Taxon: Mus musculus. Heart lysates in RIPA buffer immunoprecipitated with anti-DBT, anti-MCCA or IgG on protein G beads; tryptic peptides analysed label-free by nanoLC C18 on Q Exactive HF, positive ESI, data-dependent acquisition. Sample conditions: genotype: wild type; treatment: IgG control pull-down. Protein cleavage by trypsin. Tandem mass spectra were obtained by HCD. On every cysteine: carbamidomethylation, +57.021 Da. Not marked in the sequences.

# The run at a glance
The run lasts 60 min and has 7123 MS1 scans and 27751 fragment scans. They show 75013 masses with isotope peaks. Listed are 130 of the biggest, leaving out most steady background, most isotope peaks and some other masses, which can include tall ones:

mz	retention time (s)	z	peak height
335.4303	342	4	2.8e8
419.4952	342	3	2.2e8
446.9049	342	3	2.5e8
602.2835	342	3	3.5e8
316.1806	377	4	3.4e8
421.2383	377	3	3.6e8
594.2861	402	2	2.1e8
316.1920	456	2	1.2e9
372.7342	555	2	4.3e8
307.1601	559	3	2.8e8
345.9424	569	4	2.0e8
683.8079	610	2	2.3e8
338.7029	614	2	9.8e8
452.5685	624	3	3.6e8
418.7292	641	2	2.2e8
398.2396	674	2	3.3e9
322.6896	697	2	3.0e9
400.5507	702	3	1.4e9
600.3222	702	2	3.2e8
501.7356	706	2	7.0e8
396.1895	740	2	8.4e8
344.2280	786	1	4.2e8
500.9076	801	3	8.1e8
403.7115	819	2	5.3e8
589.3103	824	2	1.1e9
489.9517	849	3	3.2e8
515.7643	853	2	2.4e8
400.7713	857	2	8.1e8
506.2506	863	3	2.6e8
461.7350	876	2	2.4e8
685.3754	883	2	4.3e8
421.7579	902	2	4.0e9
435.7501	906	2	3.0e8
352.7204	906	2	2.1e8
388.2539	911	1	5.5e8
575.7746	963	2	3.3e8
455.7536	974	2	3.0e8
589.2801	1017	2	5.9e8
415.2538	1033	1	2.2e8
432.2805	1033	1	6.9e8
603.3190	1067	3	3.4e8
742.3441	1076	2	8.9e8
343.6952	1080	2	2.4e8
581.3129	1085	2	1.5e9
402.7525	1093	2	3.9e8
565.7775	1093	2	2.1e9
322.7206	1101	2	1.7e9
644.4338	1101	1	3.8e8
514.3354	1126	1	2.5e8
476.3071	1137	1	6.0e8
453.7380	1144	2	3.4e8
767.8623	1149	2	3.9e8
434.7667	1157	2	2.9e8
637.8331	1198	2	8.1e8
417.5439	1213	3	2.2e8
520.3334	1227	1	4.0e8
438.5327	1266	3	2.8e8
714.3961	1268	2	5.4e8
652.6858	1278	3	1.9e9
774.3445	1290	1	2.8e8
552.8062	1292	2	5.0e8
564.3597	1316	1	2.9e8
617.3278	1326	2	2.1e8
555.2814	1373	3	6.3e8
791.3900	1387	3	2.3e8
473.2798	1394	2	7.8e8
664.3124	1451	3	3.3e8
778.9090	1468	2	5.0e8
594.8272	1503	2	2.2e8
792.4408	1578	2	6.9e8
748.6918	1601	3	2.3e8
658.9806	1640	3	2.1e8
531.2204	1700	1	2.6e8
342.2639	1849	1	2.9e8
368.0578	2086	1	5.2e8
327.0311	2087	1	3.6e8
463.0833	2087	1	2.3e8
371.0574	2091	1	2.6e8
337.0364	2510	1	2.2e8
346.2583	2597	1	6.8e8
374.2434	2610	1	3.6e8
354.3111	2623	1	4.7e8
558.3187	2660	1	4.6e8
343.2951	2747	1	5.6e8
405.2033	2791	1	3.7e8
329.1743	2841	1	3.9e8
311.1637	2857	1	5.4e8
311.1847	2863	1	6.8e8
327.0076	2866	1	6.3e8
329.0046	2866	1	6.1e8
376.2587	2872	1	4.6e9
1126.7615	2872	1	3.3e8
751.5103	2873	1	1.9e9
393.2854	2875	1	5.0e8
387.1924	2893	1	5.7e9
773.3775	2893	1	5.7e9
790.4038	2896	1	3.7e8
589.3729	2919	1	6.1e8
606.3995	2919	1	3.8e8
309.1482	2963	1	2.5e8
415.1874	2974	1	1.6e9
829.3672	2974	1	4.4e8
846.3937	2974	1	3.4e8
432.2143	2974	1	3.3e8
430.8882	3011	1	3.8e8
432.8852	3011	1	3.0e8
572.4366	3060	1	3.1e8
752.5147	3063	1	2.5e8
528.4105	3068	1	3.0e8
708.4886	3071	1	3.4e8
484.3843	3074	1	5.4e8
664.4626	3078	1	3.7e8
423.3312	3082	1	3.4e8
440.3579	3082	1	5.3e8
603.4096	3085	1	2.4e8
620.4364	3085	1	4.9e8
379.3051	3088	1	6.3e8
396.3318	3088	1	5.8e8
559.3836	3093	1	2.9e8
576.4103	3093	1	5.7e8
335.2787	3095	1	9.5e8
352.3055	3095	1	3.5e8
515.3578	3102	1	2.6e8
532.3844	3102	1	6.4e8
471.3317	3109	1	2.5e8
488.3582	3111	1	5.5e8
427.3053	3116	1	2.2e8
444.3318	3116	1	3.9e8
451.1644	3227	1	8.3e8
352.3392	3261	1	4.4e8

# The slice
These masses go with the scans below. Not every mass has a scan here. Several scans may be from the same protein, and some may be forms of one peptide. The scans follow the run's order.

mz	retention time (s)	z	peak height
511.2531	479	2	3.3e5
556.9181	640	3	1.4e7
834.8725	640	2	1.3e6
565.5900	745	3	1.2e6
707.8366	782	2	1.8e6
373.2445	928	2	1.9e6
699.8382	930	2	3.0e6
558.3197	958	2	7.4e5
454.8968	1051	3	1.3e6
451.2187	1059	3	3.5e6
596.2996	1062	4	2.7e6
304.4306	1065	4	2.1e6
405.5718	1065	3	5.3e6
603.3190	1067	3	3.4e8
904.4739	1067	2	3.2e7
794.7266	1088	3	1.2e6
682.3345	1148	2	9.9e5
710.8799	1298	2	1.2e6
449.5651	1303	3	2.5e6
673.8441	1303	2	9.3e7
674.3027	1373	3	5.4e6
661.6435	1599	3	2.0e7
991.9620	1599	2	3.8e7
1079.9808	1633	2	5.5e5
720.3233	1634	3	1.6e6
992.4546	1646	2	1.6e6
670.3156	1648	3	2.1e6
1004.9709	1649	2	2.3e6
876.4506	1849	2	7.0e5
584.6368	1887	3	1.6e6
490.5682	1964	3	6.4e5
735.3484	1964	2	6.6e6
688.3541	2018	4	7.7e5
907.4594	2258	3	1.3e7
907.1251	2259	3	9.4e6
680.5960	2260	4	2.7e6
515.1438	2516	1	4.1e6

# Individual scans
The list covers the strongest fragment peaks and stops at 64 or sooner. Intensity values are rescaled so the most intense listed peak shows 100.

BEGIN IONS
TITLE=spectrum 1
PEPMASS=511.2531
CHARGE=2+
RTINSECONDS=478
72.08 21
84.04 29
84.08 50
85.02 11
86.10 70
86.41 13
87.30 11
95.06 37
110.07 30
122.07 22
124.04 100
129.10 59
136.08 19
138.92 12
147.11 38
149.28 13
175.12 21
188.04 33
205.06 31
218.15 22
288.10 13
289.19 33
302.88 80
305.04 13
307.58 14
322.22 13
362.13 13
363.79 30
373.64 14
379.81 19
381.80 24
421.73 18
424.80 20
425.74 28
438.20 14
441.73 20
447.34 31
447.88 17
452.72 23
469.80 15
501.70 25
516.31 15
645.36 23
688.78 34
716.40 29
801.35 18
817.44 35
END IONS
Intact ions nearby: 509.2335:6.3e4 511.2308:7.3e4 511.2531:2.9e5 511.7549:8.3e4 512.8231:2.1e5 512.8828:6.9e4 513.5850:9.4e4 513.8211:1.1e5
Fragment annotation:
* 147.11 = y1
* 218.15 = y2
* 289.19 = y3
* 516.31 = y5
* 645.36 = y6
* 716.40 = y7
* 817.44 = y8
* 205.06 = b2
* 129.10 = y1-H2O
* 288.10 = b3-H2O
* 84.04 = immonium E-H2O
* 84.08 = immonium K-NH3
* 86.10 = immonium L/I
Best match: GM(ox)TAENLAAK (0.99)
Source protein: 3-ketoacyl-CoA thiolase, mitochondrial (Acaa2, Q8BWT1)

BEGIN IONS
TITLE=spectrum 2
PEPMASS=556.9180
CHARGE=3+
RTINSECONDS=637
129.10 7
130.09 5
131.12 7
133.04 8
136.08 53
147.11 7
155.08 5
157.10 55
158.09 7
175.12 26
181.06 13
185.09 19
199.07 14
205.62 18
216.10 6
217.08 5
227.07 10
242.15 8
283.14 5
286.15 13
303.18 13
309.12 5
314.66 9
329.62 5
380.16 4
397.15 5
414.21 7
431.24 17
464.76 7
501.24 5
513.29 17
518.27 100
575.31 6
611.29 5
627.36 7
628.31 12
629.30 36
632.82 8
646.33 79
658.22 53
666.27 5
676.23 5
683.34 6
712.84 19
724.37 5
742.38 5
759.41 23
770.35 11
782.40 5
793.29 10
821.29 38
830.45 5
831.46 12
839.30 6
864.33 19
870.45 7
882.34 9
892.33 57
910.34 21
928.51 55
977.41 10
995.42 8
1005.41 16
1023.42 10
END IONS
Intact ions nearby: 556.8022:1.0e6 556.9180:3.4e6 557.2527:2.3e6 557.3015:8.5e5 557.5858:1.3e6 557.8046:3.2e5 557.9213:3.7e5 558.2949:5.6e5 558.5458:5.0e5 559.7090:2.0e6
Fragment annotation:
* 175.12 = y1
* 303.18 = y2
* 431.24 = y3
* 518.27 = y4
* 646.33 = y5
* 759.41 = y6
* 830.45 = y7
* 575.31 = y9++
* 632.82 = y10++
* 712.84 = y11++
* 770.35 = y12++
* 676.23 = b5
* 839.30 = b6
* 910.34 = b7
* 1023.42 = b8
* 158.09 = y1-NH3
* 286.15 = y2-NH3
* 414.21 = y3-NH3
* 501.24 = y4-NH3
* 628.31 = y5-H2O
* 629.30 = y5-NH3
* 314.66 = y5-H2O++
* 742.38 = y6-NH3
* 227.07 = b2-H2O
* 658.22 = b5-H2O
* 329.62 = b5-H2O++
* 821.29 = b6-H2O
* 892.33 = b7-H2O
* 1005.41 = b8-H2O
* 217.08 = a2
* 882.34 = a7
* 995.42 = a8
* 216.10 = QS internal
* 242.15 = LQ internal
* 133.04 = immonium C(cam)
* 136.08 = immonium Y
Best match: EDCDRYALQSQQR (0.99)
Source protein: 3-ketoacyl-CoA thiolase, mitochondrial (Acaa2, Q8BWT1)

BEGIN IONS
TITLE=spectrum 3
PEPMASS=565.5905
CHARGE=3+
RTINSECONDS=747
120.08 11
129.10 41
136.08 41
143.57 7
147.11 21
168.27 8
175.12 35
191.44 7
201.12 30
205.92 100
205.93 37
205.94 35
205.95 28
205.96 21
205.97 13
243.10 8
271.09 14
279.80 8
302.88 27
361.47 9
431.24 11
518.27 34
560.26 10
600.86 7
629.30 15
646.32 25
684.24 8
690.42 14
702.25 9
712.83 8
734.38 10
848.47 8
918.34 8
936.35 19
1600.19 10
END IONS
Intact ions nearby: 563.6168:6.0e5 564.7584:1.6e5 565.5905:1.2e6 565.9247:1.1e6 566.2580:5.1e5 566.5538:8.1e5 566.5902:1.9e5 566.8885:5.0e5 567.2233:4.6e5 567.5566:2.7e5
Relative to scan 2, the neutral mass is about 26.02 Da heavier. Recurring here: that scan's y1, y3, y4, y5 and y11++. Shifted by that mass: that scan's b5 to 702.25, b7 to 936.35.
Fragment annotation:
* 175.12 = y1
* 431.24 = y3
* 518.27 = y4
* 646.32 = y5
* 712.83 = y11++
* 271.09 = b2
* 702.25 = b5
* 936.35 = b7
* 629.30 = y5-NH3
* 684.24 = b5-H2O
* 918.34 = b7-H2O
* 243.10 = a2
* 136.08 = immonium Y
Best match: (+26)-EDCDRYALQSQQR (0.85)
Source protein: 3-ketoacyl-CoA thiolase, mitochondrial (Acaa2, Q8BWT1)

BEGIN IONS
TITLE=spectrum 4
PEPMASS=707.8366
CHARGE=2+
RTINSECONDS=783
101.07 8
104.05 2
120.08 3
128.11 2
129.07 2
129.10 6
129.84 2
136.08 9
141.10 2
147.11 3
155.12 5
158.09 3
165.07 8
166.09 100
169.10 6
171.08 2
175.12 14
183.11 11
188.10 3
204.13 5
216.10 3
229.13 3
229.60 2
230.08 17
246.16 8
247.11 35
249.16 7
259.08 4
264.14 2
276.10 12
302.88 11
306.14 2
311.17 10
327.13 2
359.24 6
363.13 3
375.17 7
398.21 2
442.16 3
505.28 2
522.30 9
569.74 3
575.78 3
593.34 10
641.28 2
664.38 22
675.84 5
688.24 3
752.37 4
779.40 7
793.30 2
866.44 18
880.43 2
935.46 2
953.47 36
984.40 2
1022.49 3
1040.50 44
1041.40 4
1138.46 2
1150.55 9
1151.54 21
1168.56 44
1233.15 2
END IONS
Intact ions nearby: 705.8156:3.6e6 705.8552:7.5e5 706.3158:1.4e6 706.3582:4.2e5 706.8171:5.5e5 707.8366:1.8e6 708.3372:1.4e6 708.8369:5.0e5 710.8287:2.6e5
Fragment annotation:
* 175.12 = y1
* 246.16 = y2
* 359.24 = y3
* 522.30 = y4
* 593.34 = y5
* 664.38 = y6
* 779.40 = y7
* 866.44 = y8
* 953.47 = y9
* 1040.50 = y10
* 1168.56 = y11
* 247.11 = b2
* 375.17 = b3
* 158.09 = y1-NH3
* 229.13 = y2-NH3
* 505.28 = y4-NH3
* 935.46 = y9-H2O
* 1022.49 = y10-H2O
* 1150.55 = y11-H2O
* 1151.54 = y11-NH3
* 575.78 = y11-H2O++
* 183.11 = b2-CH4SO
* 311.17 = b3-CH4SO
* 398.21 = b4-CH4SO
* 675.84 = precursor-CH4SO++
* 188.10 = QS-CO internal
* 216.10 = QS internal
* 276.10 = M(ox)Q internal
* 306.14 = AAY internal
* 363.13 = M(ox)QS internal
* 101.07 = immonium Q
* 104.05 = immonium M
* 136.08 = immonium Y
Best match: VM(ox)QSSSDAAYLAR (0.99)
Source protein: 3-ketoacyl-CoA thiolase, mitochondrial (Acaa2, Q8BWT1)

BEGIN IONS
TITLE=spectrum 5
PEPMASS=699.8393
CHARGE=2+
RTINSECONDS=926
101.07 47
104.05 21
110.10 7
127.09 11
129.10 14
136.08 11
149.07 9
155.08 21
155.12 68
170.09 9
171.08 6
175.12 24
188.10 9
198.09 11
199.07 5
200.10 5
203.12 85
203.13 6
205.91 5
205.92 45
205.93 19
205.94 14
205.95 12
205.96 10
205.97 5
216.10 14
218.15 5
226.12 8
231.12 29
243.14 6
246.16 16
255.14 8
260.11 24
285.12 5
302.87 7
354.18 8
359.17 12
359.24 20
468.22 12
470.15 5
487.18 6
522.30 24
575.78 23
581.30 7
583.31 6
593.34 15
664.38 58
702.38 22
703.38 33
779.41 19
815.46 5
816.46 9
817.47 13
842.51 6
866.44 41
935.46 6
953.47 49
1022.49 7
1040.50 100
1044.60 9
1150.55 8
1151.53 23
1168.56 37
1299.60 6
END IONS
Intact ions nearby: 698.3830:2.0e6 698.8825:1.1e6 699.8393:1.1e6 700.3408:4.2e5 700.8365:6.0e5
Relative to scan 4, this peptide measures about 15.99 Da lighter. Recurring here: that scan's y4, y5, y6, y7, y8, y9, y10 and y11. Shifted by that mass: that scan's b2 to 231.12, b3 to 359.17.
Fragment annotation:
* 175.12 = y1
* 246.16 = y2
* 359.24 = y3
* 522.30 = y4
* 593.34 = y5
* 664.38 = y6
* 779.41 = y7
* 866.44 = y8
* 953.47 = y9
* 1040.50 = y10
* 1168.56 = y11
* 1299.60 = y12
* 231.12 = b2
* 359.17 = b3
* 935.46 = y9-H2O
* 1022.49 = y10-H2O
* 1150.55 = y11-H2O
* 1151.53 = y11-NH3
* 575.78 = y11-H2O++
* 203.12 = a2
* 188.10 = QS-CO internal
* 198.09 = QS-H2O internal
* 216.10 = QS internal
* 260.11 = MQ internal
* 101.07 = immonium Q
* 104.05 = immonium M
* 136.08 = immonium Y
Best match: VMQSSSDAAYLAR (0.99)
Source protein: 3-ketoacyl-CoA thiolase, mitochondrial (Acaa2, Q8BWT1)

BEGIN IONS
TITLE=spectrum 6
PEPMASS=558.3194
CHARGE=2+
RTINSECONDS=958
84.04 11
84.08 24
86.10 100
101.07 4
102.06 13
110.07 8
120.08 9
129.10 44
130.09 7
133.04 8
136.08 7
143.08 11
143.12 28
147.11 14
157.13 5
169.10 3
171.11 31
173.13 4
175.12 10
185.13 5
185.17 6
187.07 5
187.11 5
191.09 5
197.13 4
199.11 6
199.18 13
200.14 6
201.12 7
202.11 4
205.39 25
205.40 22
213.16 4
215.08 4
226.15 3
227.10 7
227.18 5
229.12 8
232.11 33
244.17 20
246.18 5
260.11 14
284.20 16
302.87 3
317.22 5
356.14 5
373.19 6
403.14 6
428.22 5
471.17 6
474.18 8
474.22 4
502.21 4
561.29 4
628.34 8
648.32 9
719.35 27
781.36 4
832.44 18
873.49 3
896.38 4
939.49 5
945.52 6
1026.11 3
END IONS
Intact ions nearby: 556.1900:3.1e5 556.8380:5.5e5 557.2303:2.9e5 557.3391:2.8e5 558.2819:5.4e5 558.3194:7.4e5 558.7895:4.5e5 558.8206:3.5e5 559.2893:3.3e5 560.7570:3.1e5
Fragment annotation:
* 147.11 = y1
* 246.18 = y2
* 317.22 = y3
* 561.29 = y5
* 648.32 = y6
* 719.35 = y7
* 832.44 = y8
* 945.52 = y9
* 171.11 = b2
* 284.20 = b3
* 129.10 = y1-H2O
* 130.09 = y1-NH3
* 143.12 = a2
* 403.14 = ASED internal
* 84.04 = immonium E-H2O
* 84.08 = immonium K-NH3
* 86.10 = immonium L/I
* 102.06 = immonium E
Best match: AVIIASEDAVK (0.99)
Source protein: 3-ketoacyl-CoA thiolase, mitochondrial (Acaa2, Q8BWT1)

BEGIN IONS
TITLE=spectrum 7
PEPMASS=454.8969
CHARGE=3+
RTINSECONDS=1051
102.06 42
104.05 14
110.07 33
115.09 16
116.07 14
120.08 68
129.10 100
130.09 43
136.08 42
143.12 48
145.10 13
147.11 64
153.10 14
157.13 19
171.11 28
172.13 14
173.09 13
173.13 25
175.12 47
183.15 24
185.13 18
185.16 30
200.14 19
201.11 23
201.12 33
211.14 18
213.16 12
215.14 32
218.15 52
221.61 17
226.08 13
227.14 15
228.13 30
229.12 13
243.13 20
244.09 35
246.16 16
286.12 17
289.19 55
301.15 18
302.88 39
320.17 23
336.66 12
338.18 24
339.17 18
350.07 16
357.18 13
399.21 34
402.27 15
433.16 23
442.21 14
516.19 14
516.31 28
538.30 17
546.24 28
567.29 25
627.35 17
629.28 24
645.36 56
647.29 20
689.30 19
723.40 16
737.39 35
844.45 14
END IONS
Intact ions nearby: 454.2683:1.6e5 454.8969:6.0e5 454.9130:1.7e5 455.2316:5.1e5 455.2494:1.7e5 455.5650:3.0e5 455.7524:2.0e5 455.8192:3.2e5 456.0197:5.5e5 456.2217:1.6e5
Relative to scan 1, the neutral mass is about 341.18 Da heavier. Recurring here: that scan's y1, y2, y3, y5 and y6. Shifted by that mass: scan 1's b2 to 546.24 (b5 here).
Fragment annotation:
* 147.11 = y1
* 218.15 = y2
* 289.19 = y3
* 145.10 = y3++
* 402.27 = y4
* 516.31 = y5
* 645.36 = y6
* 211.14 = b2
* 399.21 = b4
* 546.24 = b5
* 647.29 = b6
* 129.10 = y1-H2O
* 130.09 = y1-NH3
* 200.14 = y2-H2O
* 201.12 = y2-NH3
* 627.35 = y6-H2O
* 629.28 = b6-H2O
* 183.15 = a2
* 286.12 = PMG internal
* 339.17 = ENL-H2O internal
* 357.18 = ENL internal
* 433.16 = PMGM(ox) internal
* 102.06 = immonium E
* 104.05 = immonium M
Best match: LPMGM(ox)TAENLAAK (0.75) or LPM(ox)GMTAENLAAK (0.25)
Source protein: 3-ketoacyl-CoA thiolase, mitochondrial (Acaa2, Q8BWT1)

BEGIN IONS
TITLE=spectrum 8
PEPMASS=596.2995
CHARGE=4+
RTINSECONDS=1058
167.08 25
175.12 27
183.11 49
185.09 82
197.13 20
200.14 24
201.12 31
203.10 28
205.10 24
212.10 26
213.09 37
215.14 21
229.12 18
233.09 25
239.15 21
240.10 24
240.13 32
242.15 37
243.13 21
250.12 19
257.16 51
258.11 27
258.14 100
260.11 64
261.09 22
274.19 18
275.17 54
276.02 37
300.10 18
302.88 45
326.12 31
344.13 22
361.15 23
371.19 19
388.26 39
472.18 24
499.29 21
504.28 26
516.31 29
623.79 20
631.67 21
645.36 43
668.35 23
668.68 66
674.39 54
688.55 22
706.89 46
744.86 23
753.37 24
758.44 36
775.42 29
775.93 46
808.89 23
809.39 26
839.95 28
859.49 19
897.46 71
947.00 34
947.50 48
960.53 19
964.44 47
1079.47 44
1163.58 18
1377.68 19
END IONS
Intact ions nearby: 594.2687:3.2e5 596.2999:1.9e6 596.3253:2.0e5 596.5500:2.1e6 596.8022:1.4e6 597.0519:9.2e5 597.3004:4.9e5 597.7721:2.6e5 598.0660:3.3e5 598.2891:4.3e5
Fragment annotation:
* 275.17 = y2
* 388.26 = y3
* 516.31 = y4
* 645.36 = y5
* 758.44 = y6
* 859.49 = y7
* 960.53 = y8
* 706.89 = y12++
* 775.42 = y13++
* 839.95 = y14++
* 897.46 = y15++
* 947.00 = y16++
* 631.67 = y16+++
* 361.15 = b3
* 257.16 = y2-H2O
* 258.14 = y2-NH3
* 499.29 = y4-NH3
* 212.10 = b2-H2O
* 213.09 = b2-NH3
* 344.13 = b3-NH3
* 472.18 = b4-H2O
* 371.19 = LEQ internal
* 775.93 = y13++ isotope
* 947.50 = y16++ isotope
Best match: QTMQ(deam)VDEHARPQTTLEQLQK (0.75) or Q(deam)TMQVDEHARPQTTLEQLQK (0.10) or QTMQVDEHARPQTTLEQLQK picked at isotope +1 (0.05)
Source protein: 3-ketoacyl-CoA thiolase, mitochondrial (Acaa2, Q8BWT1)

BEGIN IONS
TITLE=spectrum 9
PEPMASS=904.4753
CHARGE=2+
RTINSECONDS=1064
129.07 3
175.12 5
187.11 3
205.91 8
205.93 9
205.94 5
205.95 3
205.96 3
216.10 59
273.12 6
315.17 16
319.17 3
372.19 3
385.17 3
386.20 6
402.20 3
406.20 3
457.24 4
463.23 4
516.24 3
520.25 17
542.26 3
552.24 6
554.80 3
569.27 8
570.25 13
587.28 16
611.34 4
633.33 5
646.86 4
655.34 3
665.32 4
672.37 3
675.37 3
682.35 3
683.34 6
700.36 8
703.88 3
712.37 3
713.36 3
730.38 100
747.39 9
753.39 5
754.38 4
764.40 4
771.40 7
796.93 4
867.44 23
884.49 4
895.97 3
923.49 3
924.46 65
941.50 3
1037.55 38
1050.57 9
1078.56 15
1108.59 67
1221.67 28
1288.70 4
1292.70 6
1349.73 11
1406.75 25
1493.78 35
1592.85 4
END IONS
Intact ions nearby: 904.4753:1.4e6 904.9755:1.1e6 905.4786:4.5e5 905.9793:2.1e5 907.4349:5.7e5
Fragment annotation:
* 175.12 = y1
* 319.17 = y3
* 406.20 = y4
* 463.23 = y5
* 520.25 = y6
* 633.33 = y7
* 730.38 = y8
* 867.44 = y9
* 924.46 = y10
* 1037.55 = y11
* 1108.59 = y12
* 554.80 = y12++
* 1221.67 = y13
* 611.34 = y13++
* 1292.70 = y14
* 646.86 = y14++
* 1349.73 = y15
* 675.37 = y15++
* 1406.75 = y16
* 703.88 = y16++
* 1493.78 = y17
* 747.39 = y17++
* 1592.85 = y18
* 796.93 = y18++
* 216.10 = b2
* 315.17 = b3
* 402.20 = b4
* 516.24 = b6
* 587.28 = b7
* 700.36 = b8
* 771.40 = b9
* 884.49 = b10
* 941.50 = b11
* 1078.56 = b12
* 1288.70 = b14
* 712.37 = y8-H2O
* 713.36 = y8-NH3
* 385.17 = b4-NH3
* 569.27 = b7-H2O
* 570.25 = b7-NH3
* 682.35 = b8-H2O
* 683.34 = b8-NH3
* 753.39 = b9-H2O
* 754.38 = b9-NH3
* 923.49 = b11-H2O
* 672.37 = a8
* 1050.57 = a12
* 895.97 = precursor-NH3++
* 129.07 = GA internal
* 187.11 = VS internal
* 273.12 = SGGA internal
Best match: TNVSGGAIALGHPLGGSGSR (0.99)
Source protein: 3-ketoacyl-CoA thiolase, mitochondrial (Acaa2, Q8BWT1)

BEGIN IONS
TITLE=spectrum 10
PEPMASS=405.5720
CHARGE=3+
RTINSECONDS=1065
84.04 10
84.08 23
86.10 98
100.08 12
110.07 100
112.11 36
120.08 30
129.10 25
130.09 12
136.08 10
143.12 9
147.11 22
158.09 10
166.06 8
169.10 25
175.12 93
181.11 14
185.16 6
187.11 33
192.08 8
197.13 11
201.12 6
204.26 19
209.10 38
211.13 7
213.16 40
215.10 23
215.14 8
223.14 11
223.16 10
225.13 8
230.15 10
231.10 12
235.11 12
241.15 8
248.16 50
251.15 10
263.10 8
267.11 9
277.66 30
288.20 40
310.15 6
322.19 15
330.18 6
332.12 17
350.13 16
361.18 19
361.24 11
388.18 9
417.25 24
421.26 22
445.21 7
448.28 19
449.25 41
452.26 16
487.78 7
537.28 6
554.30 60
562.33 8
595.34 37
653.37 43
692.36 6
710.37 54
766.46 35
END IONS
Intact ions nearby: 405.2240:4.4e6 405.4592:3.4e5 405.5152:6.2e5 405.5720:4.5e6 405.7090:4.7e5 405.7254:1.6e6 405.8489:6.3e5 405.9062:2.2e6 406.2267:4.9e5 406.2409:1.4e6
Fragment annotation:
* 175.12 = y1
* 288.20 = y2
* 417.25 = y3
* 554.30 = y4
* 277.66 = y4++
* 653.37 = y5
* 766.46 = y6
* 452.26 = y7++
* 487.78 = y8++
* 241.15 = b2
* 449.25 = b4
* 225.13 = b4++
* 562.33 = b5
* 158.09 = y1-NH3
* 537.28 = y4-NH3
* 223.14 = b2-H2O
* 112.11 = a1
* 213.16 = a2
* 421.26 = a4
* 181.11 = AH-CO internal
* 209.10 = AH internal
* 223.16 = HL-CO internal
* 251.15 = HL internal
* 267.11 = HE internal
* 310.15 = TAH internal
* 322.19 = AHL internal
* 84.04 = immonium E-H2O
* 86.10 = immonium L/I
* 110.07 = immonium H
Best match: (+26)-ITAHLVHELR (0.85)
Source protein: 3-ketoacyl-CoA thiolase, mitochondrial (Acaa2, Q8BWT1)

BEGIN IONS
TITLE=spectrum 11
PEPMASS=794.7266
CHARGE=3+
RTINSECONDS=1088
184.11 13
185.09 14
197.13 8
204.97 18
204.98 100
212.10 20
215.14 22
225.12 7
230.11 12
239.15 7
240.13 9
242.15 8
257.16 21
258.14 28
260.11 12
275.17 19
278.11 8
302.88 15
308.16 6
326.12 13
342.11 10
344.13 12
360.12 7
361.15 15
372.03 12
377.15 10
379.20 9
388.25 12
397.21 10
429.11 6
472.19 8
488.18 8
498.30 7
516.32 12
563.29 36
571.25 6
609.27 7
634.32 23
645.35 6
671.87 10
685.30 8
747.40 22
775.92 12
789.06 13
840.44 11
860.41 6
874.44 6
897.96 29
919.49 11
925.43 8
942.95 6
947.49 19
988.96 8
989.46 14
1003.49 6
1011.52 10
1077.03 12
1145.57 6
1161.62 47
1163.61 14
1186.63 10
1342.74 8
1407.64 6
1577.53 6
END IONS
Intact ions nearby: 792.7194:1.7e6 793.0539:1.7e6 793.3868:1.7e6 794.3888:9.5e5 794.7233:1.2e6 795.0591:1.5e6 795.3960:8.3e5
Fragment annotation:
* 275.17 = y2
* 388.25 = y3
* 516.32 = y4
* 645.35 = y5
* 1186.63 = y10
* 1342.74 = y11
* 671.87 = y11++
* 775.92 = y13++
* 840.44 = y14++
* 897.96 = y15++
* 947.49 = y16++
* 1011.52 = y17++
* 1077.03 = y18++
* 230.11 = b2
* 361.15 = b3
* 257.16 = y2-H2O
* 258.14 = y2-NH3
* 498.30 = y4-H2O
* 212.10 = b2-H2O
* 344.13 = b3-NH3
* 472.19 = b4-NH3
* 571.25 = b5-NH3
* 685.30 = b6-H2O
* 860.41 = b15-H2O++
* 925.43 = b16-NH3++
* 988.96 = b17-H2O++
* 989.46 = b17-NH3++
* 789.06 = precursor-NH3+++
Best match: QTMQVDEHARPQ(deam)TTLEQLQK (0.90)
Source protein: 3-ketoacyl-CoA thiolase, mitochondrial (Acaa2, Q8BWT1)

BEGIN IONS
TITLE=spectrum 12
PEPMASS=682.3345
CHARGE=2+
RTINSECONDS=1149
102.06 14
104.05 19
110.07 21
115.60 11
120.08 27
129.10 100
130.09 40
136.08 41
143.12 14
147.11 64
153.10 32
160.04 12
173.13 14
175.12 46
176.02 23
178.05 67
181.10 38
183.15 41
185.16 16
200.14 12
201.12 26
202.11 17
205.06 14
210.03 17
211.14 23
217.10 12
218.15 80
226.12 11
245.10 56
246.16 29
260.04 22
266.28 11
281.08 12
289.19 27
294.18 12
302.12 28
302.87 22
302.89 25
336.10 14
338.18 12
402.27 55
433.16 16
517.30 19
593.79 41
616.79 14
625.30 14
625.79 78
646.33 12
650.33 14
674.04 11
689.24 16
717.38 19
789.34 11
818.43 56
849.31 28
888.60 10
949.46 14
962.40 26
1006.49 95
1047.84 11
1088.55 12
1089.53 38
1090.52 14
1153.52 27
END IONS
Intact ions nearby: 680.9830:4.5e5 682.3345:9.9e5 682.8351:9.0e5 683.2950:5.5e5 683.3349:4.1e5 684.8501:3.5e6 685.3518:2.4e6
Relative to scan 1, the neutral mass is about 342.16 Da heavier. Recurring here: that scan's y1, y2 and y3.
Fragment annotation:
* 147.11 = y1
* 218.15 = y2
* 289.19 = y3
* 402.27 = y4
* 517.30 = y5
* 717.38 = y7
* 818.43 = y8
* 949.46 = y9
* 1006.49 = y10
* 1153.52 = y11
* 625.79 = y12++
* 211.14 = b2
* 962.40 = b9
* 129.10 = y1-H2O
* 130.09 = y1-NH3
* 200.14 = y2-H2O
* 201.12 = y2-NH3
* 1089.53 = y11-CH4SO
* 593.79 = y12-CH4SO++
* 616.79 = y12-H2O++
* 294.18 = b3-CH4SO
* 183.15 = a2
* 650.33 = precursor-CH4SO++
* 205.06 = M(ox)G internal
* 217.10 = PM(ox)-CO internal
* 245.10 = PM(ox) internal
* 302.12 = PM(ox)G internal
* 336.10 = M(ox)GM internal
* 433.16 = PM(ox)GM internal
* 102.06 = immonium E
* 104.05 = immonium M
Best match: LPM(ox)GMTAEN(deam)LAAK (0.99)
Source protein: 3-ketoacyl-CoA thiolase, mitochondrial (Acaa2, Q8BWT1)

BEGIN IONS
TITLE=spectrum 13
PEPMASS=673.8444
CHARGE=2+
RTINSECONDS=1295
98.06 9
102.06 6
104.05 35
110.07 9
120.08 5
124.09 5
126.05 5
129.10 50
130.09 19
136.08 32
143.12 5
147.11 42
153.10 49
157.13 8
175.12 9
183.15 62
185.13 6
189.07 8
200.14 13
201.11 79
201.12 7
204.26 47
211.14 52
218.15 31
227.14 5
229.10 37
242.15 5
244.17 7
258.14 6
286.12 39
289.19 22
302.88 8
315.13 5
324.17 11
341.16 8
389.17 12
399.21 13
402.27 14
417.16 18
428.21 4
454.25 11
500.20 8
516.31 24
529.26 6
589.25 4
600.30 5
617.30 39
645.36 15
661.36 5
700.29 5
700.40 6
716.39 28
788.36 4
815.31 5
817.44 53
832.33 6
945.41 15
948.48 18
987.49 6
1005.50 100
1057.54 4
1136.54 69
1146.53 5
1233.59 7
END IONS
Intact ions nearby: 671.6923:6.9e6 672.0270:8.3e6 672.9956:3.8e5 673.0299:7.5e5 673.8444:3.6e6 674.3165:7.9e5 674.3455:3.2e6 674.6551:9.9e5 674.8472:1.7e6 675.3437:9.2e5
Compared with scan 12, the neutral mass is about 16.98 Da lighter. The peaks in common include scan 12's b2, y1, y2, y3 and y4. Moved by the same mass, divided by the ion's charge: scan 12's b9 to 945.41, y11 to 1136.54, y12++ to 617.30.
Fragment annotation:
* 147.11 = y1
* 218.15 = y2
* 289.19 = y3
* 402.27 = y4
* 516.31 = y5
* 645.36 = y6
* 716.39 = y7
* 817.44 = y8
* 948.48 = y9
* 1005.50 = y10
* 1136.54 = y11
* 1233.59 = y12
* 617.30 = y12++
* 211.14 = b2
* 399.21 = b4
* 945.41 = b9
* 129.10 = y1-H2O
* 130.09 = y1-NH3
* 200.14 = y2-H2O
* 201.12 = y2-NH3
* 987.49 = y10-H2O
* 324.17 = b3-H2O
* 183.15 = a2
* 157.13 = LA-CO internal
* 185.13 = LA internal
* 189.07 = MG internal
* 201.11 = PM-CO internal
* 229.10 = PM internal
* 286.12 = PMG internal
* 315.13 = AEN internal
* 417.16 = PMGM internal
* 428.21 = AENL internal
* 589.25 = PMGMTA internal
* 102.06 = immonium E
* 104.05 = immonium M
Best match: LPMGMTAENLAAK (0.99)
Source protein: 3-ketoacyl-CoA thiolase, mitochondrial (Acaa2, Q8BWT1)

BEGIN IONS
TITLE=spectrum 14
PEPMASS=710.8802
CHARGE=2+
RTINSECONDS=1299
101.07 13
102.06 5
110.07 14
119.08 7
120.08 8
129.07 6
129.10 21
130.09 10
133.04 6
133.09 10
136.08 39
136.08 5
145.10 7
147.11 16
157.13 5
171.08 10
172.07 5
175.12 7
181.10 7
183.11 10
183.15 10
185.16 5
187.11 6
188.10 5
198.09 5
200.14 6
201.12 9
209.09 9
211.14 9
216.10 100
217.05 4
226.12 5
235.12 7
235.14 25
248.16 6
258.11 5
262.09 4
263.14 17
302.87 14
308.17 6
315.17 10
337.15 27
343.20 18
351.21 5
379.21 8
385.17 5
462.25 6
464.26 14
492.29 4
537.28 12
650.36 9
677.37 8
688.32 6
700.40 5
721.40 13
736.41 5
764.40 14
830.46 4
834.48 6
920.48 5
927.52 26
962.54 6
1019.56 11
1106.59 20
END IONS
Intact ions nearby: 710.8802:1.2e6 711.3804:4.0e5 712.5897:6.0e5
Relative to scan 9, the neutral mass is about 387.19 Da lighter. The peaks in common include that scan's b2 and b3. Moved by the same mass: scan 9's y8 to 343.20 (y4 here), y10 to 537.28 (y6 here), y11 to 650.36 (y7 here), y12 to 721.40 (y8 here), y13 to 834.48 (y9 here).
Fragment annotation:
* 343.20 = y4
* 537.28 = y6
* 650.36 = y7
* 721.40 = y8
* 834.48 = y9
* 962.54 = y11
* 1019.56 = y12
* 1106.59 = y13
* 216.10 = b2
* 315.17 = b3
* 198.09 = b2-H2O
* 385.17 = b4-NH3
* 188.10 = a2
* 308.17 = LGH internal
* 379.21 = ALGH internal
* 110.07 = immonium H
Best match: TNVSGGAIALGHPLGG (0.99)
Source protein: 3-ketoacyl-CoA thiolase, mitochondrial (Acaa2, Q8BWT1)

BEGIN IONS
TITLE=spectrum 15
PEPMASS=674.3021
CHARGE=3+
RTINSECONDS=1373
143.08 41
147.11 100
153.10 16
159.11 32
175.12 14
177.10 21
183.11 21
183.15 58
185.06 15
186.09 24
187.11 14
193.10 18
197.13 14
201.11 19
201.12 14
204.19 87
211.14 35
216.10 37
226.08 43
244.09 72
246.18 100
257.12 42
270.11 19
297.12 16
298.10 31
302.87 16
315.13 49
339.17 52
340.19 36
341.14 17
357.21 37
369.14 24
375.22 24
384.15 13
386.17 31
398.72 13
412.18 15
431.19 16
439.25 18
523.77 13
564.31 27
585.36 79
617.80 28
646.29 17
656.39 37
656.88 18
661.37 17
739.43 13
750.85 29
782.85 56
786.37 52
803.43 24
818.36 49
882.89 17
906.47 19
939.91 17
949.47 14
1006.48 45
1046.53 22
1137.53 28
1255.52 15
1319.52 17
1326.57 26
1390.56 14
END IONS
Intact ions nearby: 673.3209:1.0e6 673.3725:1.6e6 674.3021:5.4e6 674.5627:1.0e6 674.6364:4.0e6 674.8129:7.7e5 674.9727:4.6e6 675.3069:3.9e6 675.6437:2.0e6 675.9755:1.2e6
Fragment annotation:
* 147.11 = y1
* 246.18 = y2
* 375.22 = y3
* 585.36 = y5
* 656.39 = y6
* 803.43 = y7
* 782.85 = y13++
* 818.36 = y14++
* 882.89 = y15++
* 939.91 = y16++
* 143.08 = b2
* 257.12 = b3
* 386.17 = b4
* 357.21 = y3-H2O
* 739.43 = y7-CH4SO
* 750.85 = y13-CH4SO++
* 786.37 = y14-CH4SO++
* 369.14 = b4-NH3
* 297.12 = ANE-H2O internal
* 315.13 = ANE internal
* 340.19 = PIE internal
* 439.25 = PIEV internal
Best match: AANEAGYFNEEM(ox)APIEVK with a sodium ion in place of a proton (+21.982 Da) (unlocalised) (0.90)
Source protein: 3-ketoacyl-CoA thiolase, mitochondrial (Acaa2, Q8BWT1)

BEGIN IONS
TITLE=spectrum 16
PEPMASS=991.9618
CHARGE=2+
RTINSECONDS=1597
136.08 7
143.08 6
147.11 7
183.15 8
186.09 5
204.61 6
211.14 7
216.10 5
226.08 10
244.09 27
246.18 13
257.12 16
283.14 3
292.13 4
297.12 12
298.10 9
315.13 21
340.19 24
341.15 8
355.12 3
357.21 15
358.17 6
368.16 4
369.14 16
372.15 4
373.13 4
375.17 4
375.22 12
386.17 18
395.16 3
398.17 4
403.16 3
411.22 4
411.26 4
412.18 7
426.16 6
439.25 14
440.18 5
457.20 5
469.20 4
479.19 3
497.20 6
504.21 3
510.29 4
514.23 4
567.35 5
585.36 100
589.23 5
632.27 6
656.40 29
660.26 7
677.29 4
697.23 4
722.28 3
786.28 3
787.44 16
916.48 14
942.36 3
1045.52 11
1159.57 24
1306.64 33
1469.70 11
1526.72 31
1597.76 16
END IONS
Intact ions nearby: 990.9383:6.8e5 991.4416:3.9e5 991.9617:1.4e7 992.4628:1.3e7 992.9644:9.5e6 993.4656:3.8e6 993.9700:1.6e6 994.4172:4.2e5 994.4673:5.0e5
Against scan 15, this peptide measures about 37.98 Da lighter. The peaks in common include scan 15's b2, b3, b4, y1, y2, y3, y5 and y6.
Fragment annotation:
* 147.11 = y1
* 246.18 = y2
* 375.22 = y3
* 585.36 = y5
* 656.40 = y6
* 787.44 = y7
* 916.48 = y8
* 1045.52 = y9
* 1159.57 = y10
* 1306.64 = y11
* 1469.70 = y12
* 1526.72 = y13
* 1597.76 = y14
* 143.08 = b2
* 257.12 = b3
* 386.17 = b4
* 457.20 = b5
* 514.23 = b6
* 677.29 = b7
* 357.21 = y3-H2O
* 567.35 = y5-H2O
* 368.16 = b4-H2O
* 369.14 = b4-NH3
* 440.18 = b5-NH3
* 497.20 = b6-NH3
* 660.26 = b7-NH3
* 358.17 = a4
* 183.15 = PI-CO internal
* 186.09 = AN internal
* 211.14 = PI internal
* 216.10 = NE-CO internal
* 226.08 = NE-H2O internal
* 244.09 = NE internal
* 292.13 = AGY internal
* 297.12 = ANE-H2O internal
* 315.13 = ANE internal
* 340.19 = PIE internal
* 355.12 = NEE-H2O internal
* 372.15 = NEAG internal
* 373.13 = NEE internal
* 411.22 = APIE internal
* 439.25 = PIEV internal
* 136.08 = immonium Y
Best match: AANEAGYFNEEMAPIEVK (0.99)
Source protein: 3-ketoacyl-CoA thiolase, mitochondrial (Acaa2, Q8BWT1)

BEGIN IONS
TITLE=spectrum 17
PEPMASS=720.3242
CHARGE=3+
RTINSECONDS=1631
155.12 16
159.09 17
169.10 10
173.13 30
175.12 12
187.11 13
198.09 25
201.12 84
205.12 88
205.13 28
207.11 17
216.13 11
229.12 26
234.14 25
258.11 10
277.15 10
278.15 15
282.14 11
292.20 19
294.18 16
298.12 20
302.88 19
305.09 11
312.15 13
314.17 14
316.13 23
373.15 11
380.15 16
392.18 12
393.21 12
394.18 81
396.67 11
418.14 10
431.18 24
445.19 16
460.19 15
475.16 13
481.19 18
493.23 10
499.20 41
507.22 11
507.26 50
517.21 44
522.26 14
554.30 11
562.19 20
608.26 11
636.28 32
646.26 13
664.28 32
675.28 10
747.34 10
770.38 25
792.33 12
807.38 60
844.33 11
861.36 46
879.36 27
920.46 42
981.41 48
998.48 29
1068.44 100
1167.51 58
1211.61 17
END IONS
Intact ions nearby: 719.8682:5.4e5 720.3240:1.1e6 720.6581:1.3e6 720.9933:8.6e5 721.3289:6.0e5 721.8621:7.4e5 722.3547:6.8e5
Fragment annotation:
* 234.14 = y2
* 394.18 = y3
* 507.26 = y4
* 981.41 = y8
* 1068.44 = y9
* 1167.51 = y10
* 316.13 = b2
* 373.15 = b3
* 460.19 = b4
* 517.21 = b5
* 664.28 = b6
* 792.33 = b7
* 879.36 = b8
* 216.13 = y2-H2O
* 747.34 = y6-NH3
* 298.12 = b2-H2O
* 499.20 = b5-H2O
* 646.26 = b6-H2O
* 861.36 = b8-H2O
* 636.28 = a6
* 169.10 = VS-H2O internal
* 173.13 = SI-CO internal
* 187.11 = VS internal
* 201.12 = SI internal
* 258.11 = QE internal
* 305.09 = CGS internal
* 418.14 = CQE internal
* 475.16 = GCQE internal
Best match: (ac)-LCGSGFQSIVSGCQEICSK (0.90)
Source protein: 3-ketoacyl-CoA thiolase, mitochondrial (Acaa2, Q8BWT1)

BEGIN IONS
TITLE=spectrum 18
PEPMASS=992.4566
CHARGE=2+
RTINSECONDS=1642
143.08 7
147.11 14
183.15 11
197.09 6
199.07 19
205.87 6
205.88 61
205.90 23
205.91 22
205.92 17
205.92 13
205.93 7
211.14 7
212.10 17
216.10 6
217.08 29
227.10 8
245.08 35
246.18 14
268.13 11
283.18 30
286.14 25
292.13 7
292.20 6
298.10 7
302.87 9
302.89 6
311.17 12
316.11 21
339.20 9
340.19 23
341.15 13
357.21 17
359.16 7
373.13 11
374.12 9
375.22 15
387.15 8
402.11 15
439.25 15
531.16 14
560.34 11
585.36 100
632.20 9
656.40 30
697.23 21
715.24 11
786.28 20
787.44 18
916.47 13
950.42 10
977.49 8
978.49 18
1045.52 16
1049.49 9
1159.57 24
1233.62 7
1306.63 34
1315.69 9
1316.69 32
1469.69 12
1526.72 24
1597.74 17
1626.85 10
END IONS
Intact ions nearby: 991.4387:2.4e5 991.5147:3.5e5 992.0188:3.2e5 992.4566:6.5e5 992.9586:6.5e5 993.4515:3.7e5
Relative to scan 16, this peptide measures about 0.99 Da heavier. Recurring here: scan 16's y7, y8, y9, y10, y11, y12, y13 and y14. Shifted by that mass: that scan's b4 to 387.15.
Fragment annotation:
* 147.11 = y1
* 246.18 = y2
* 375.22 = y3
* 585.36 = y5
* 656.40 = y6
* 787.44 = y7
* 916.47 = y8
* 1045.52 = y9
* 1159.57 = y10
* 1306.63 = y11
* 1469.69 = y12
* 1526.72 = y13
* 1597.74 = y14
* 143.08 = b2
* 387.15 = b4
* 357.21 = y3-H2O
* 359.16 = a4
* 292.13 = AGY internal
* 298.10 = AN(deam)E-H2O internal
* 316.11 = AN(deam)E internal
* 340.19 = PIE internal
* 373.13 = NEE internal
* 439.25 = PIEV internal
Best match: AAN(deam)EAGYFNEEMAPIEVK (0.95)
Source protein: 3-ketoacyl-CoA thiolase, mitochondrial (Acaa2, Q8BWT1)

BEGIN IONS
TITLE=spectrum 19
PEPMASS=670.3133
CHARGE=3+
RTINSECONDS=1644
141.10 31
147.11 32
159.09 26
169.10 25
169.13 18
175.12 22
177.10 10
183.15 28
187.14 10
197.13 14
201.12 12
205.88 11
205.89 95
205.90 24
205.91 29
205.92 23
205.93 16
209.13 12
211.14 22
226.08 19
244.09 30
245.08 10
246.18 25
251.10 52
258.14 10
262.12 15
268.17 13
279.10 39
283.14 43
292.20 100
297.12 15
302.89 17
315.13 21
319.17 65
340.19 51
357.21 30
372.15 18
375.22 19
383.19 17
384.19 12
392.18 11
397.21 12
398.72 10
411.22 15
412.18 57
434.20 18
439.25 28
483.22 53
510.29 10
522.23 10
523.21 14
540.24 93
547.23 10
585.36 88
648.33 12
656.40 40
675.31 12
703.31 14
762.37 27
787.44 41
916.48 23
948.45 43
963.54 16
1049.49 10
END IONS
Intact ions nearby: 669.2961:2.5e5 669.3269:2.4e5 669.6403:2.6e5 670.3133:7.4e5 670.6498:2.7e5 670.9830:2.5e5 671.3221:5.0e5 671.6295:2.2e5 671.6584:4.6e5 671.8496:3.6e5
Relative to scan 16, this peptide measures about 26.01 Da heavier. The peaks in common include scan 16's y1, y2, y3, y5, y6, y7 and y8. Shifted by that mass: scan 16's b3 to 283.14, b4 to 412.18, b5 to 483.22, b6 to 540.24, b7 to 703.31.
Fragment annotation:
* 147.11 = y1
* 246.18 = y2
* 375.22 = y3
* 585.36 = y5
* 656.40 = y6
* 787.44 = y7
* 916.48 = y8
* 169.10 = b2
* 283.14 = b3
* 412.18 = b4
* 483.22 = b5
* 540.24 = b6
* 703.31 = b7
* 357.21 = y3-H2O
* 522.23 = b6-H2O
* 523.21 = b6-NH3
* 141.10 = a2
* 384.19 = a4
* 675.31 = a7
* 297.12 = ANE-H2O internal
* 315.13 = ANE internal
* 340.19 = PIE internal
* 372.15 = NEAG internal
* 411.22 = APIE internal
* 439.25 = PIEV internal
Best match: (+26)-AANEAGYFNEEMAPIEVK (0.90)
Source protein: 3-ketoacyl-CoA thiolase, mitochondrial (Acaa2, Q8BWT1)

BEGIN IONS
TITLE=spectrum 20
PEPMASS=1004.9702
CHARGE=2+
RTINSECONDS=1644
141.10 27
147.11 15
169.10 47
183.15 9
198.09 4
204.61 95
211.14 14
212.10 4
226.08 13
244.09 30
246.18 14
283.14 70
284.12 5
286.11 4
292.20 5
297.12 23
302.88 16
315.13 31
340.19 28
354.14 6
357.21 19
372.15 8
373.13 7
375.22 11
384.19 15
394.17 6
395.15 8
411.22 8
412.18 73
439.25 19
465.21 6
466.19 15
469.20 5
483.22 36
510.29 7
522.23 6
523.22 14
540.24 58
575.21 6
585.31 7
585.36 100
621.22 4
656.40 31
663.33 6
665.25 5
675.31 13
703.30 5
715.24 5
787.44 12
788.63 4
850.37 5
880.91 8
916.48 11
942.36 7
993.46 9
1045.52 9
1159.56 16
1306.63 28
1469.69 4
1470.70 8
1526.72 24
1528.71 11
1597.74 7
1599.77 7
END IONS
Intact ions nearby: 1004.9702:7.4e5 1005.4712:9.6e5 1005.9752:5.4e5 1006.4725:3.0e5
The same neutral mass as scan 19, in a different charge state and at about the same time. The peaks in common include scan 19's b7, y1, y2, y3, y5, y6, y7 and y8.
Fragment annotation:
* 147.11 = y1
* 246.18 = y2
* 375.22 = y3
* 585.36 = y5
* 656.40 = y6
* 787.44 = y7
* 916.48 = y8
* 1045.52 = y9
* 1159.56 = y10
* 1306.63 = y11
* 1469.69 = y12
* 1526.72 = y13
* 1597.74 = y14
* 169.10 = b2
* 283.14 = b3
* 412.18 = b4
* 483.22 = b5
* 540.24 = b6
* 703.30 = b7
* 850.37 = b8
* 357.21 = y3-H2O
* 394.17 = b4-H2O
* 395.15 = b4-NH3
* 465.21 = b5-H2O
* 466.19 = b5-NH3
* 522.23 = b6-H2O
* 523.22 = b6-NH3
* 141.10 = a2
* 384.19 = a4
* 675.31 = a7
* 183.15 = PI-CO internal
* 211.14 = PI internal
* 226.08 = NE-H2O internal
* 244.09 = NE internal
* 297.12 = ANE-H2O internal
* 315.13 = ANE internal
* 340.19 = PIE internal
* 372.15 = NEAG internal
* 373.13 = NEE internal
* 411.22 = APIE internal
* 439.25 = PIEV internal
Best match: (+26)-AANEAGYFNEEMAPIEVK (0.65)
Source protein: 3-ketoacyl-CoA thiolase, mitochondrial (Acaa2, Q8BWT1), if the peptide is right

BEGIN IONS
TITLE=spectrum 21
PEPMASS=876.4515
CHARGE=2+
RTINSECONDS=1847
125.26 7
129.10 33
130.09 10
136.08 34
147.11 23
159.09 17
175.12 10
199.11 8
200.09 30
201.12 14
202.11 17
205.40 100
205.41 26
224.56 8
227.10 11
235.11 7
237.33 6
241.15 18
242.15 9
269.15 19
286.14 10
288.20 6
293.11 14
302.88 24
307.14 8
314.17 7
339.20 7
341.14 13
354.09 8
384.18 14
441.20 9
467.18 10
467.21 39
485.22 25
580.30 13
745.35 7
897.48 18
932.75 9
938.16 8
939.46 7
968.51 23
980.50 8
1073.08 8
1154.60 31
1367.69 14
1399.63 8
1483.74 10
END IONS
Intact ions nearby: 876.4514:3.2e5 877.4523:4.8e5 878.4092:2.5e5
Fragment annotation:
* 147.11 = y1
* 897.48 = y8
* 968.51 = y9
* 1154.60 = y10
* 1483.74 = y13
* 269.15 = b2
* 384.18 = b3
* 485.22 = b4
* 129.10 = y1-H2O
* 130.09 = y1-NH3
* 467.21 = b4-H2O
* 580.30 = b5-H2O
* 745.35 = b13-NH3++
* 241.15 = a2
* 242.15 = AGL internal
* 159.09 = immonium W
Best match: (+26)-LEDTLWAGLTDQHVK (0.90)
Source protein: 3-ketoacyl-CoA thiolase, mitochondrial (Acaa2, Q8BWT1)

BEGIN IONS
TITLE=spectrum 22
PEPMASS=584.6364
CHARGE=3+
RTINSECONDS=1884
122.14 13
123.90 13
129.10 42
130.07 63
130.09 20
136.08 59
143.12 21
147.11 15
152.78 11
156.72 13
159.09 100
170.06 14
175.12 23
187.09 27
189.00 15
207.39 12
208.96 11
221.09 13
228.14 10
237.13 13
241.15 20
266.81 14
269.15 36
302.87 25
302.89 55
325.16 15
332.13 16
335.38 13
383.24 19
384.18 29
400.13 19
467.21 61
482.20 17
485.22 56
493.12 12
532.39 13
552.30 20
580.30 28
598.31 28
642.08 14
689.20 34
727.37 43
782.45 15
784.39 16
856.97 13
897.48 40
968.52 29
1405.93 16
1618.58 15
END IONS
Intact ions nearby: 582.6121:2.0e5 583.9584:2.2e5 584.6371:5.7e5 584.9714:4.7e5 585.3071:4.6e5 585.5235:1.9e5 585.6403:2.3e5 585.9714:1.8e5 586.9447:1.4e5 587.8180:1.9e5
The same neutral mass as scan 21, in a different charge state. The peaks in common include scan 21's b2, b3, b4, y1, y8 and y9.
Fragment annotation:
* 147.11 = y1
* 383.24 = y3
* 727.37 = y6
* 897.48 = y8
* 968.52 = y9
* 269.15 = b2
* 384.18 = b3
* 485.22 = b4
* 598.31 = b5
* 784.39 = b6
* 129.10 = y1-H2O
* 130.09 = y1-NH3
* 467.21 = b4-H2O
* 580.30 = b5-H2O
* 241.15 = a2
* 237.13 = HV internal
* 482.20 = TDQH internal
* 159.09 = immonium W
Best match: (+26)-LEDTLWAGLTDQHVK (0.90)
Source protein: 3-ketoacyl-CoA thiolase, mitochondrial (Acaa2, Q8BWT1)

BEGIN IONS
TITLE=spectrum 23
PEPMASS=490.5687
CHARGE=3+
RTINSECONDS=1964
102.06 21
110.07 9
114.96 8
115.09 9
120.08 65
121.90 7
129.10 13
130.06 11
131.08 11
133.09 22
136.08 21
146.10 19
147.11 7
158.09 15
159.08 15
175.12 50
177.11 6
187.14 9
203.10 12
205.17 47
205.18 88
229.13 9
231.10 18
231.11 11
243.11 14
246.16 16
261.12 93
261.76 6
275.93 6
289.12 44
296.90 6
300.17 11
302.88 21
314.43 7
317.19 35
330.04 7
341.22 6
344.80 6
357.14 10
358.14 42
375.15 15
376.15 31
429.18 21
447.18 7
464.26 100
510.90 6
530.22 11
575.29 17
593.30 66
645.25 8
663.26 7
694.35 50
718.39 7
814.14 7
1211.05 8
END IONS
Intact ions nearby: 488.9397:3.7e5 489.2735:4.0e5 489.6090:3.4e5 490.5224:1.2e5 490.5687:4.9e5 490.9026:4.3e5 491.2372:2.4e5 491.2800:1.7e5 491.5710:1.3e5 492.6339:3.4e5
Fragment annotation:
* 175.12 = y1
* 246.16 = y2
* 317.19 = y3
* 464.26 = y4
* 593.30 = y5
* 694.35 = y6
* 289.12 = b2
* 376.15 = b3
* 447.18 = b4
* 663.26 = b6
* 158.09 = y1-NH3
* 229.13 = y2-NH3
* 300.17 = y3-NH3
* 575.29 = y5-H2O
* 358.14 = b3-H2O
* 429.18 = b4-H2O
* 530.22 = b5-H2O
* 645.25 = b6-H2O
* 261.12 = a2
* 131.08 = SA-CO internal
* 159.08 = SA internal
* 203.10 = TE-CO internal
* 231.10 = TE internal
* 375.15 = SATD internal
* 102.06 = immonium E
* 120.08 = immonium F
Best match: (+26)-DFSATDLTEFAAR (0.90)
Source protein: 3-ketoacyl-CoA thiolase, mitochondrial (Acaa2, Q8BWT1)

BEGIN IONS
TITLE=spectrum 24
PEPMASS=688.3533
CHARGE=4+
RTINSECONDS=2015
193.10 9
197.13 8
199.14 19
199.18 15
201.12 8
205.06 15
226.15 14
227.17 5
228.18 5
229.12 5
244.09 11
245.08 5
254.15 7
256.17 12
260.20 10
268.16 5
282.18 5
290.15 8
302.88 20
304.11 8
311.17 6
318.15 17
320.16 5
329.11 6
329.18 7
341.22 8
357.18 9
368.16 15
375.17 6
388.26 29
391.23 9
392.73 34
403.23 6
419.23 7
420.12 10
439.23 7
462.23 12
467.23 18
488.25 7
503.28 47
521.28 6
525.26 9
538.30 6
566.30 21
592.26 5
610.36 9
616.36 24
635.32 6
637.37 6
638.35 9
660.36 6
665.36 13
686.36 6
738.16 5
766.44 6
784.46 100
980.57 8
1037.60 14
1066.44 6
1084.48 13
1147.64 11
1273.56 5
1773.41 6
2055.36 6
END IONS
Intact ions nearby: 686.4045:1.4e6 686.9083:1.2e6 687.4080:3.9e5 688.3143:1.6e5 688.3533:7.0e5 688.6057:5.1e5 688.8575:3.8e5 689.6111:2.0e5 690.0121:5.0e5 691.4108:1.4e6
Fragment annotation:
* 260.20 = y2
* 388.26 = y4
* 503.28 = y5
* 616.36 = y6
* 784.46 = y8
* 392.73 = y8++
* 980.57 = y10
* 1037.60 = y11
* 199.14 = b2
* 256.17 = b3
* 419.23 = b4
* 566.30 = b5
* 665.36 = b6
* 1084.48 = b10
* 391.23 = a4
* 538.30 = a5
* 637.37 = a6
* 197.13 = PV internal
* 201.12 = IN(deam)-CO internal
* 205.06 = M(ox)G internal
* 229.12 = IN(deam) internal
* 244.09 = N(deam)GA internal
* 254.15 = GPV internal
* 268.16 = IGP internal
* 282.18 = PAI internal
* 318.15 = IM(ox)G internal
* 320.16 = VGY internal
* 357.18 = AIN(deam)G internal
* 368.16 = GYF internal
* 375.17 = M(ox)GIG internal
* 420.12 = SGCD internal
* 467.23 = VGYF internal
* 525.26 = PAIN(deam)GA internal
Best match: VVGYFVSGCDPTIM(ox)GIGPVPAIN(deam)GALK picked at isotope +1 (0.90)
Source protein: 3-ketoacyl-CoA thiolase, mitochondrial (Acaa2, Q8BWT1)

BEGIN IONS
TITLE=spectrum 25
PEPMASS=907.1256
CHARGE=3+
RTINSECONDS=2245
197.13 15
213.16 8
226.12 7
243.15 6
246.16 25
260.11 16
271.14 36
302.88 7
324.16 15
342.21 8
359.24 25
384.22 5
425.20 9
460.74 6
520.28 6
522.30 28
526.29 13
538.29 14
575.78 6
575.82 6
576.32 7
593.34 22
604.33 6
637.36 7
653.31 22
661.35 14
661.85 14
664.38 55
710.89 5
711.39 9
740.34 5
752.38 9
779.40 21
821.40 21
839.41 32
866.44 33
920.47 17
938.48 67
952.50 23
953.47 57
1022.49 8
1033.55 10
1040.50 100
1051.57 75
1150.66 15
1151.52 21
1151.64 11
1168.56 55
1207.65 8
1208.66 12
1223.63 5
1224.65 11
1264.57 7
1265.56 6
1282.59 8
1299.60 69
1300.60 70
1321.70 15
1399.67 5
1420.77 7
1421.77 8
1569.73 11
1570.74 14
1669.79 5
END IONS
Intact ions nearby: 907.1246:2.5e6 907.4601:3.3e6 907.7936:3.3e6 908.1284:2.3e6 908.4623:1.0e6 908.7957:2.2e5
Relative to scan 5, this peptide measures about 1320.69 Da heavier. Shared peaks include scan 5's y5, y6, y7, y8, y9, y10, y11 and y12.
Fragment annotation:
* 246.16 = y2
* 359.24 = y3
* 522.30 = y4
* 593.34 = y5
* 664.38 = y6
* 779.40 = y7
* 866.44 = y8
* 953.47 = y9
* 1040.50 = y10
* 1168.56 = y11
* 1299.60 = y12
* 1569.73 = y15
* 197.13 = b2
* 637.36 = b6
* 752.38 = b7
* 839.41 = b8
* 938.48 = b9
* 1051.57 = b10
* 1207.65 = b12
* 1321.70 = b13
* 1420.77 = b14
* 342.21 = y3-NH3
* 1022.49 = y10-H2O
* 575.78 = y11-H2O++
* 821.40 = b8-H2O
* 920.47 = b9-H2O
* 1033.55 = b10-H2O
* 213.16 = VI internal
* 260.11 = MQ internal
* 271.14 = VGN internal
* 324.16 = PPE internal
* 384.22 = IVGN internal
* 425.20 = PPET internal
* 538.29 = PPETI internal
* 653.31 = PPETID internal
* 1208.66 = b12 isotope
* 1300.60 = y12 isotope
* 1421.77 = b14 isotope
* 1570.74 = y15 isotope
Best match: VPPETIDSVIVGNVMQSSSDAAYLAR (0.95)
Source protein: 3-ketoacyl-CoA thiolase, mitochondrial (Acaa2, Q8BWT1)

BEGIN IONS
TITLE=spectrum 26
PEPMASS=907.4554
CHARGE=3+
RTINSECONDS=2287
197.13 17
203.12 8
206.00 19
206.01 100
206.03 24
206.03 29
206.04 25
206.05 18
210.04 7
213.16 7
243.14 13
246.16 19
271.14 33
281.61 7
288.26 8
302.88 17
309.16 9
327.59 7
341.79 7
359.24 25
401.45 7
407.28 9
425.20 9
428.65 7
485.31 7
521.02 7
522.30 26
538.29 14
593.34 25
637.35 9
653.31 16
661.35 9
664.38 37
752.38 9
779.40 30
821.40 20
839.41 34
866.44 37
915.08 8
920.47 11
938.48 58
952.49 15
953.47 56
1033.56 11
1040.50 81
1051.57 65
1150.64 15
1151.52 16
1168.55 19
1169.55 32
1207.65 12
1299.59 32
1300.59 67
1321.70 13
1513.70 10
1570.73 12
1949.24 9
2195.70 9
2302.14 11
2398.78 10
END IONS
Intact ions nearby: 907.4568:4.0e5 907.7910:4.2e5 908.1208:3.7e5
Against scan 25, this peptide measures about 0.99 Da heavier. Shared peaks include that scan's y3, y4, y5, y6, y7, y8, y9 and y10. Shifted by that mass: that scan's y11 to 1169.55, y12 to 1300.59, y15 to 1570.73.
Fragment annotation:
* 246.16 = y2
* 359.24 = y3
* 522.30 = y4
* 593.34 = y5
* 664.38 = y6
* 779.40 = y7
* 866.44 = y8
* 953.47 = y9
* 1040.50 = y10
* 1169.55 = y11
* 1300.59 = y12
* 1513.70 = y14
* 1570.73 = y15
* 197.13 = b2
* 637.35 = b6
* 752.38 = b7
* 839.41 = b8
* 938.48 = b9
* 1051.57 = b10
* 1150.64 = b11
* 1207.65 = b12
* 1321.70 = b13
* 425.20 = y8-NH3++
* 1151.52 = y11-H2O
* 821.40 = b8-H2O
* 920.47 = b9-H2O
* 1033.56 = b10-H2O
* 213.16 = VI internal
* 271.14 = VGN internal
* 538.29 = PPETI internal
* 653.31 = PPETID internal
Best match: VPPETIDSVIVGNVMQ(deam)SSSDAAYLAR (0.90)
Source protein: 3-ketoacyl-CoA thiolase, mitochondrial (Acaa2, Q8BWT1)

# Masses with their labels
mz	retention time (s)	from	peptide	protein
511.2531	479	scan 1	GM(ox)TAENLAAK	Acaa2
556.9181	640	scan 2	EDCDRYALQSQQR	Acaa2
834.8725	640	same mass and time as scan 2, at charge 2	EDCDRYALQSQQR	Acaa2
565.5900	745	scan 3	(+26)-EDCDRYALQSQQR	Acaa2
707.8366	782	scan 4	VM(ox)QSSSDAAYLAR	Acaa2
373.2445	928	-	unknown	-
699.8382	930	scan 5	VMQSSSDAAYLAR	Acaa2
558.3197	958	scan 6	AVIIASEDAVK	Acaa2
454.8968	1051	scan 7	LPMGM(ox)TAENLAAK (site uncertain)	Acaa2
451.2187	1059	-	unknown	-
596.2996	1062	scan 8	QTMQ(deam)VDEHARPQTTLEQLQK (modification uncertain)	Acaa2
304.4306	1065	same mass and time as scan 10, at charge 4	(+26)-ITAHLVHELR	Acaa2
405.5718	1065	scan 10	(+26)-ITAHLVHELR	Acaa2
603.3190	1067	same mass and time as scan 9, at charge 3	TNVSGGAIALGHPLGGSGSR	Acaa2
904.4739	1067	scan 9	TNVSGGAIALGHPLGGSGSR	Acaa2
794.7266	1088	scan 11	QTMQVDEHARPQ(deam)TTLEQLQK	Acaa2
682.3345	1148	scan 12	LPM(ox)GMTAEN(deam)LAAK	Acaa2
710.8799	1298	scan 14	TNVSGGAIALGHPLGG	Acaa2
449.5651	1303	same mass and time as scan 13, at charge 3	LPMGMTAENLAAK	Acaa2
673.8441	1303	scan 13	LPMGMTAENLAAK	Acaa2
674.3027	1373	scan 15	AANEAGYFNEEM(ox)APIEVK, carrying a sodium ion in place of a proton (+21.982 Da) at an undetermined site	Acaa2
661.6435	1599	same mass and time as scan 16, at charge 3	AANEAGYFNEEMAPIEVK	Acaa2
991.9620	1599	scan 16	AANEAGYFNEEMAPIEVK	Acaa2
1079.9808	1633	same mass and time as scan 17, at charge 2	(ac)-LCGSGFQSIVSGCQEICSK	Acaa2
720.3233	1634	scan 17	(ac)-LCGSGFQSIVSGCQEICSK	Acaa2
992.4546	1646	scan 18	AAN(deam)EAGYFNEEMAPIEVK	Acaa2
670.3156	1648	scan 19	(+26)-AANEAGYFNEEMAPIEVK	Acaa2
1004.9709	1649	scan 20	(+26)-AANEAGYFNEEMAPIEVK (uncertain)	Acaa2, if the peptide is right
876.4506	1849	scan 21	(+26)-LEDTLWAGLTDQHVK	Acaa2
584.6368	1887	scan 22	(+26)-LEDTLWAGLTDQHVK	Acaa2
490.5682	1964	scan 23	(+26)-DFSATDLTEFAAR	Acaa2
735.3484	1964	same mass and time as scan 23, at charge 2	(+26)-DFSATDLTEFAAR	Acaa2
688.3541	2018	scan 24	VVGYFVSGCDPTIM(ox)GIGPVPAIN(deam)GALK picked at isotope +1	Acaa2
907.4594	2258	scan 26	VPPETIDSVIVGNVMQ(deam)SSSDAAYLAR	Acaa2
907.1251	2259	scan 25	VPPETIDSVIVGNVMQSSSDAAYLAR	Acaa2
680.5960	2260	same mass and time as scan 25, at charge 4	VPPETIDSVIVGNVMQSSSDAAYLAR	Acaa2
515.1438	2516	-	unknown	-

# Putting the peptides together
- Scans 1, 2, 3, 4, 5, 6, 7, 8, 9, 10, 11, 12, 13, 14, 15, 16, 17, 18, 19, 21, 22, 23, 24, 25 and 26: 15 peptides of 3-ketoacyl-CoA thiolase, mitochondrial (Acaa2, Q8BWT1). These scans cover residues 26-38, 46-71, 91-109, 144-171, 177-189, 192-209, 215-234, 259-269, 279-305 and 341-370 of its 397 residues. Scan 20 may belong here too.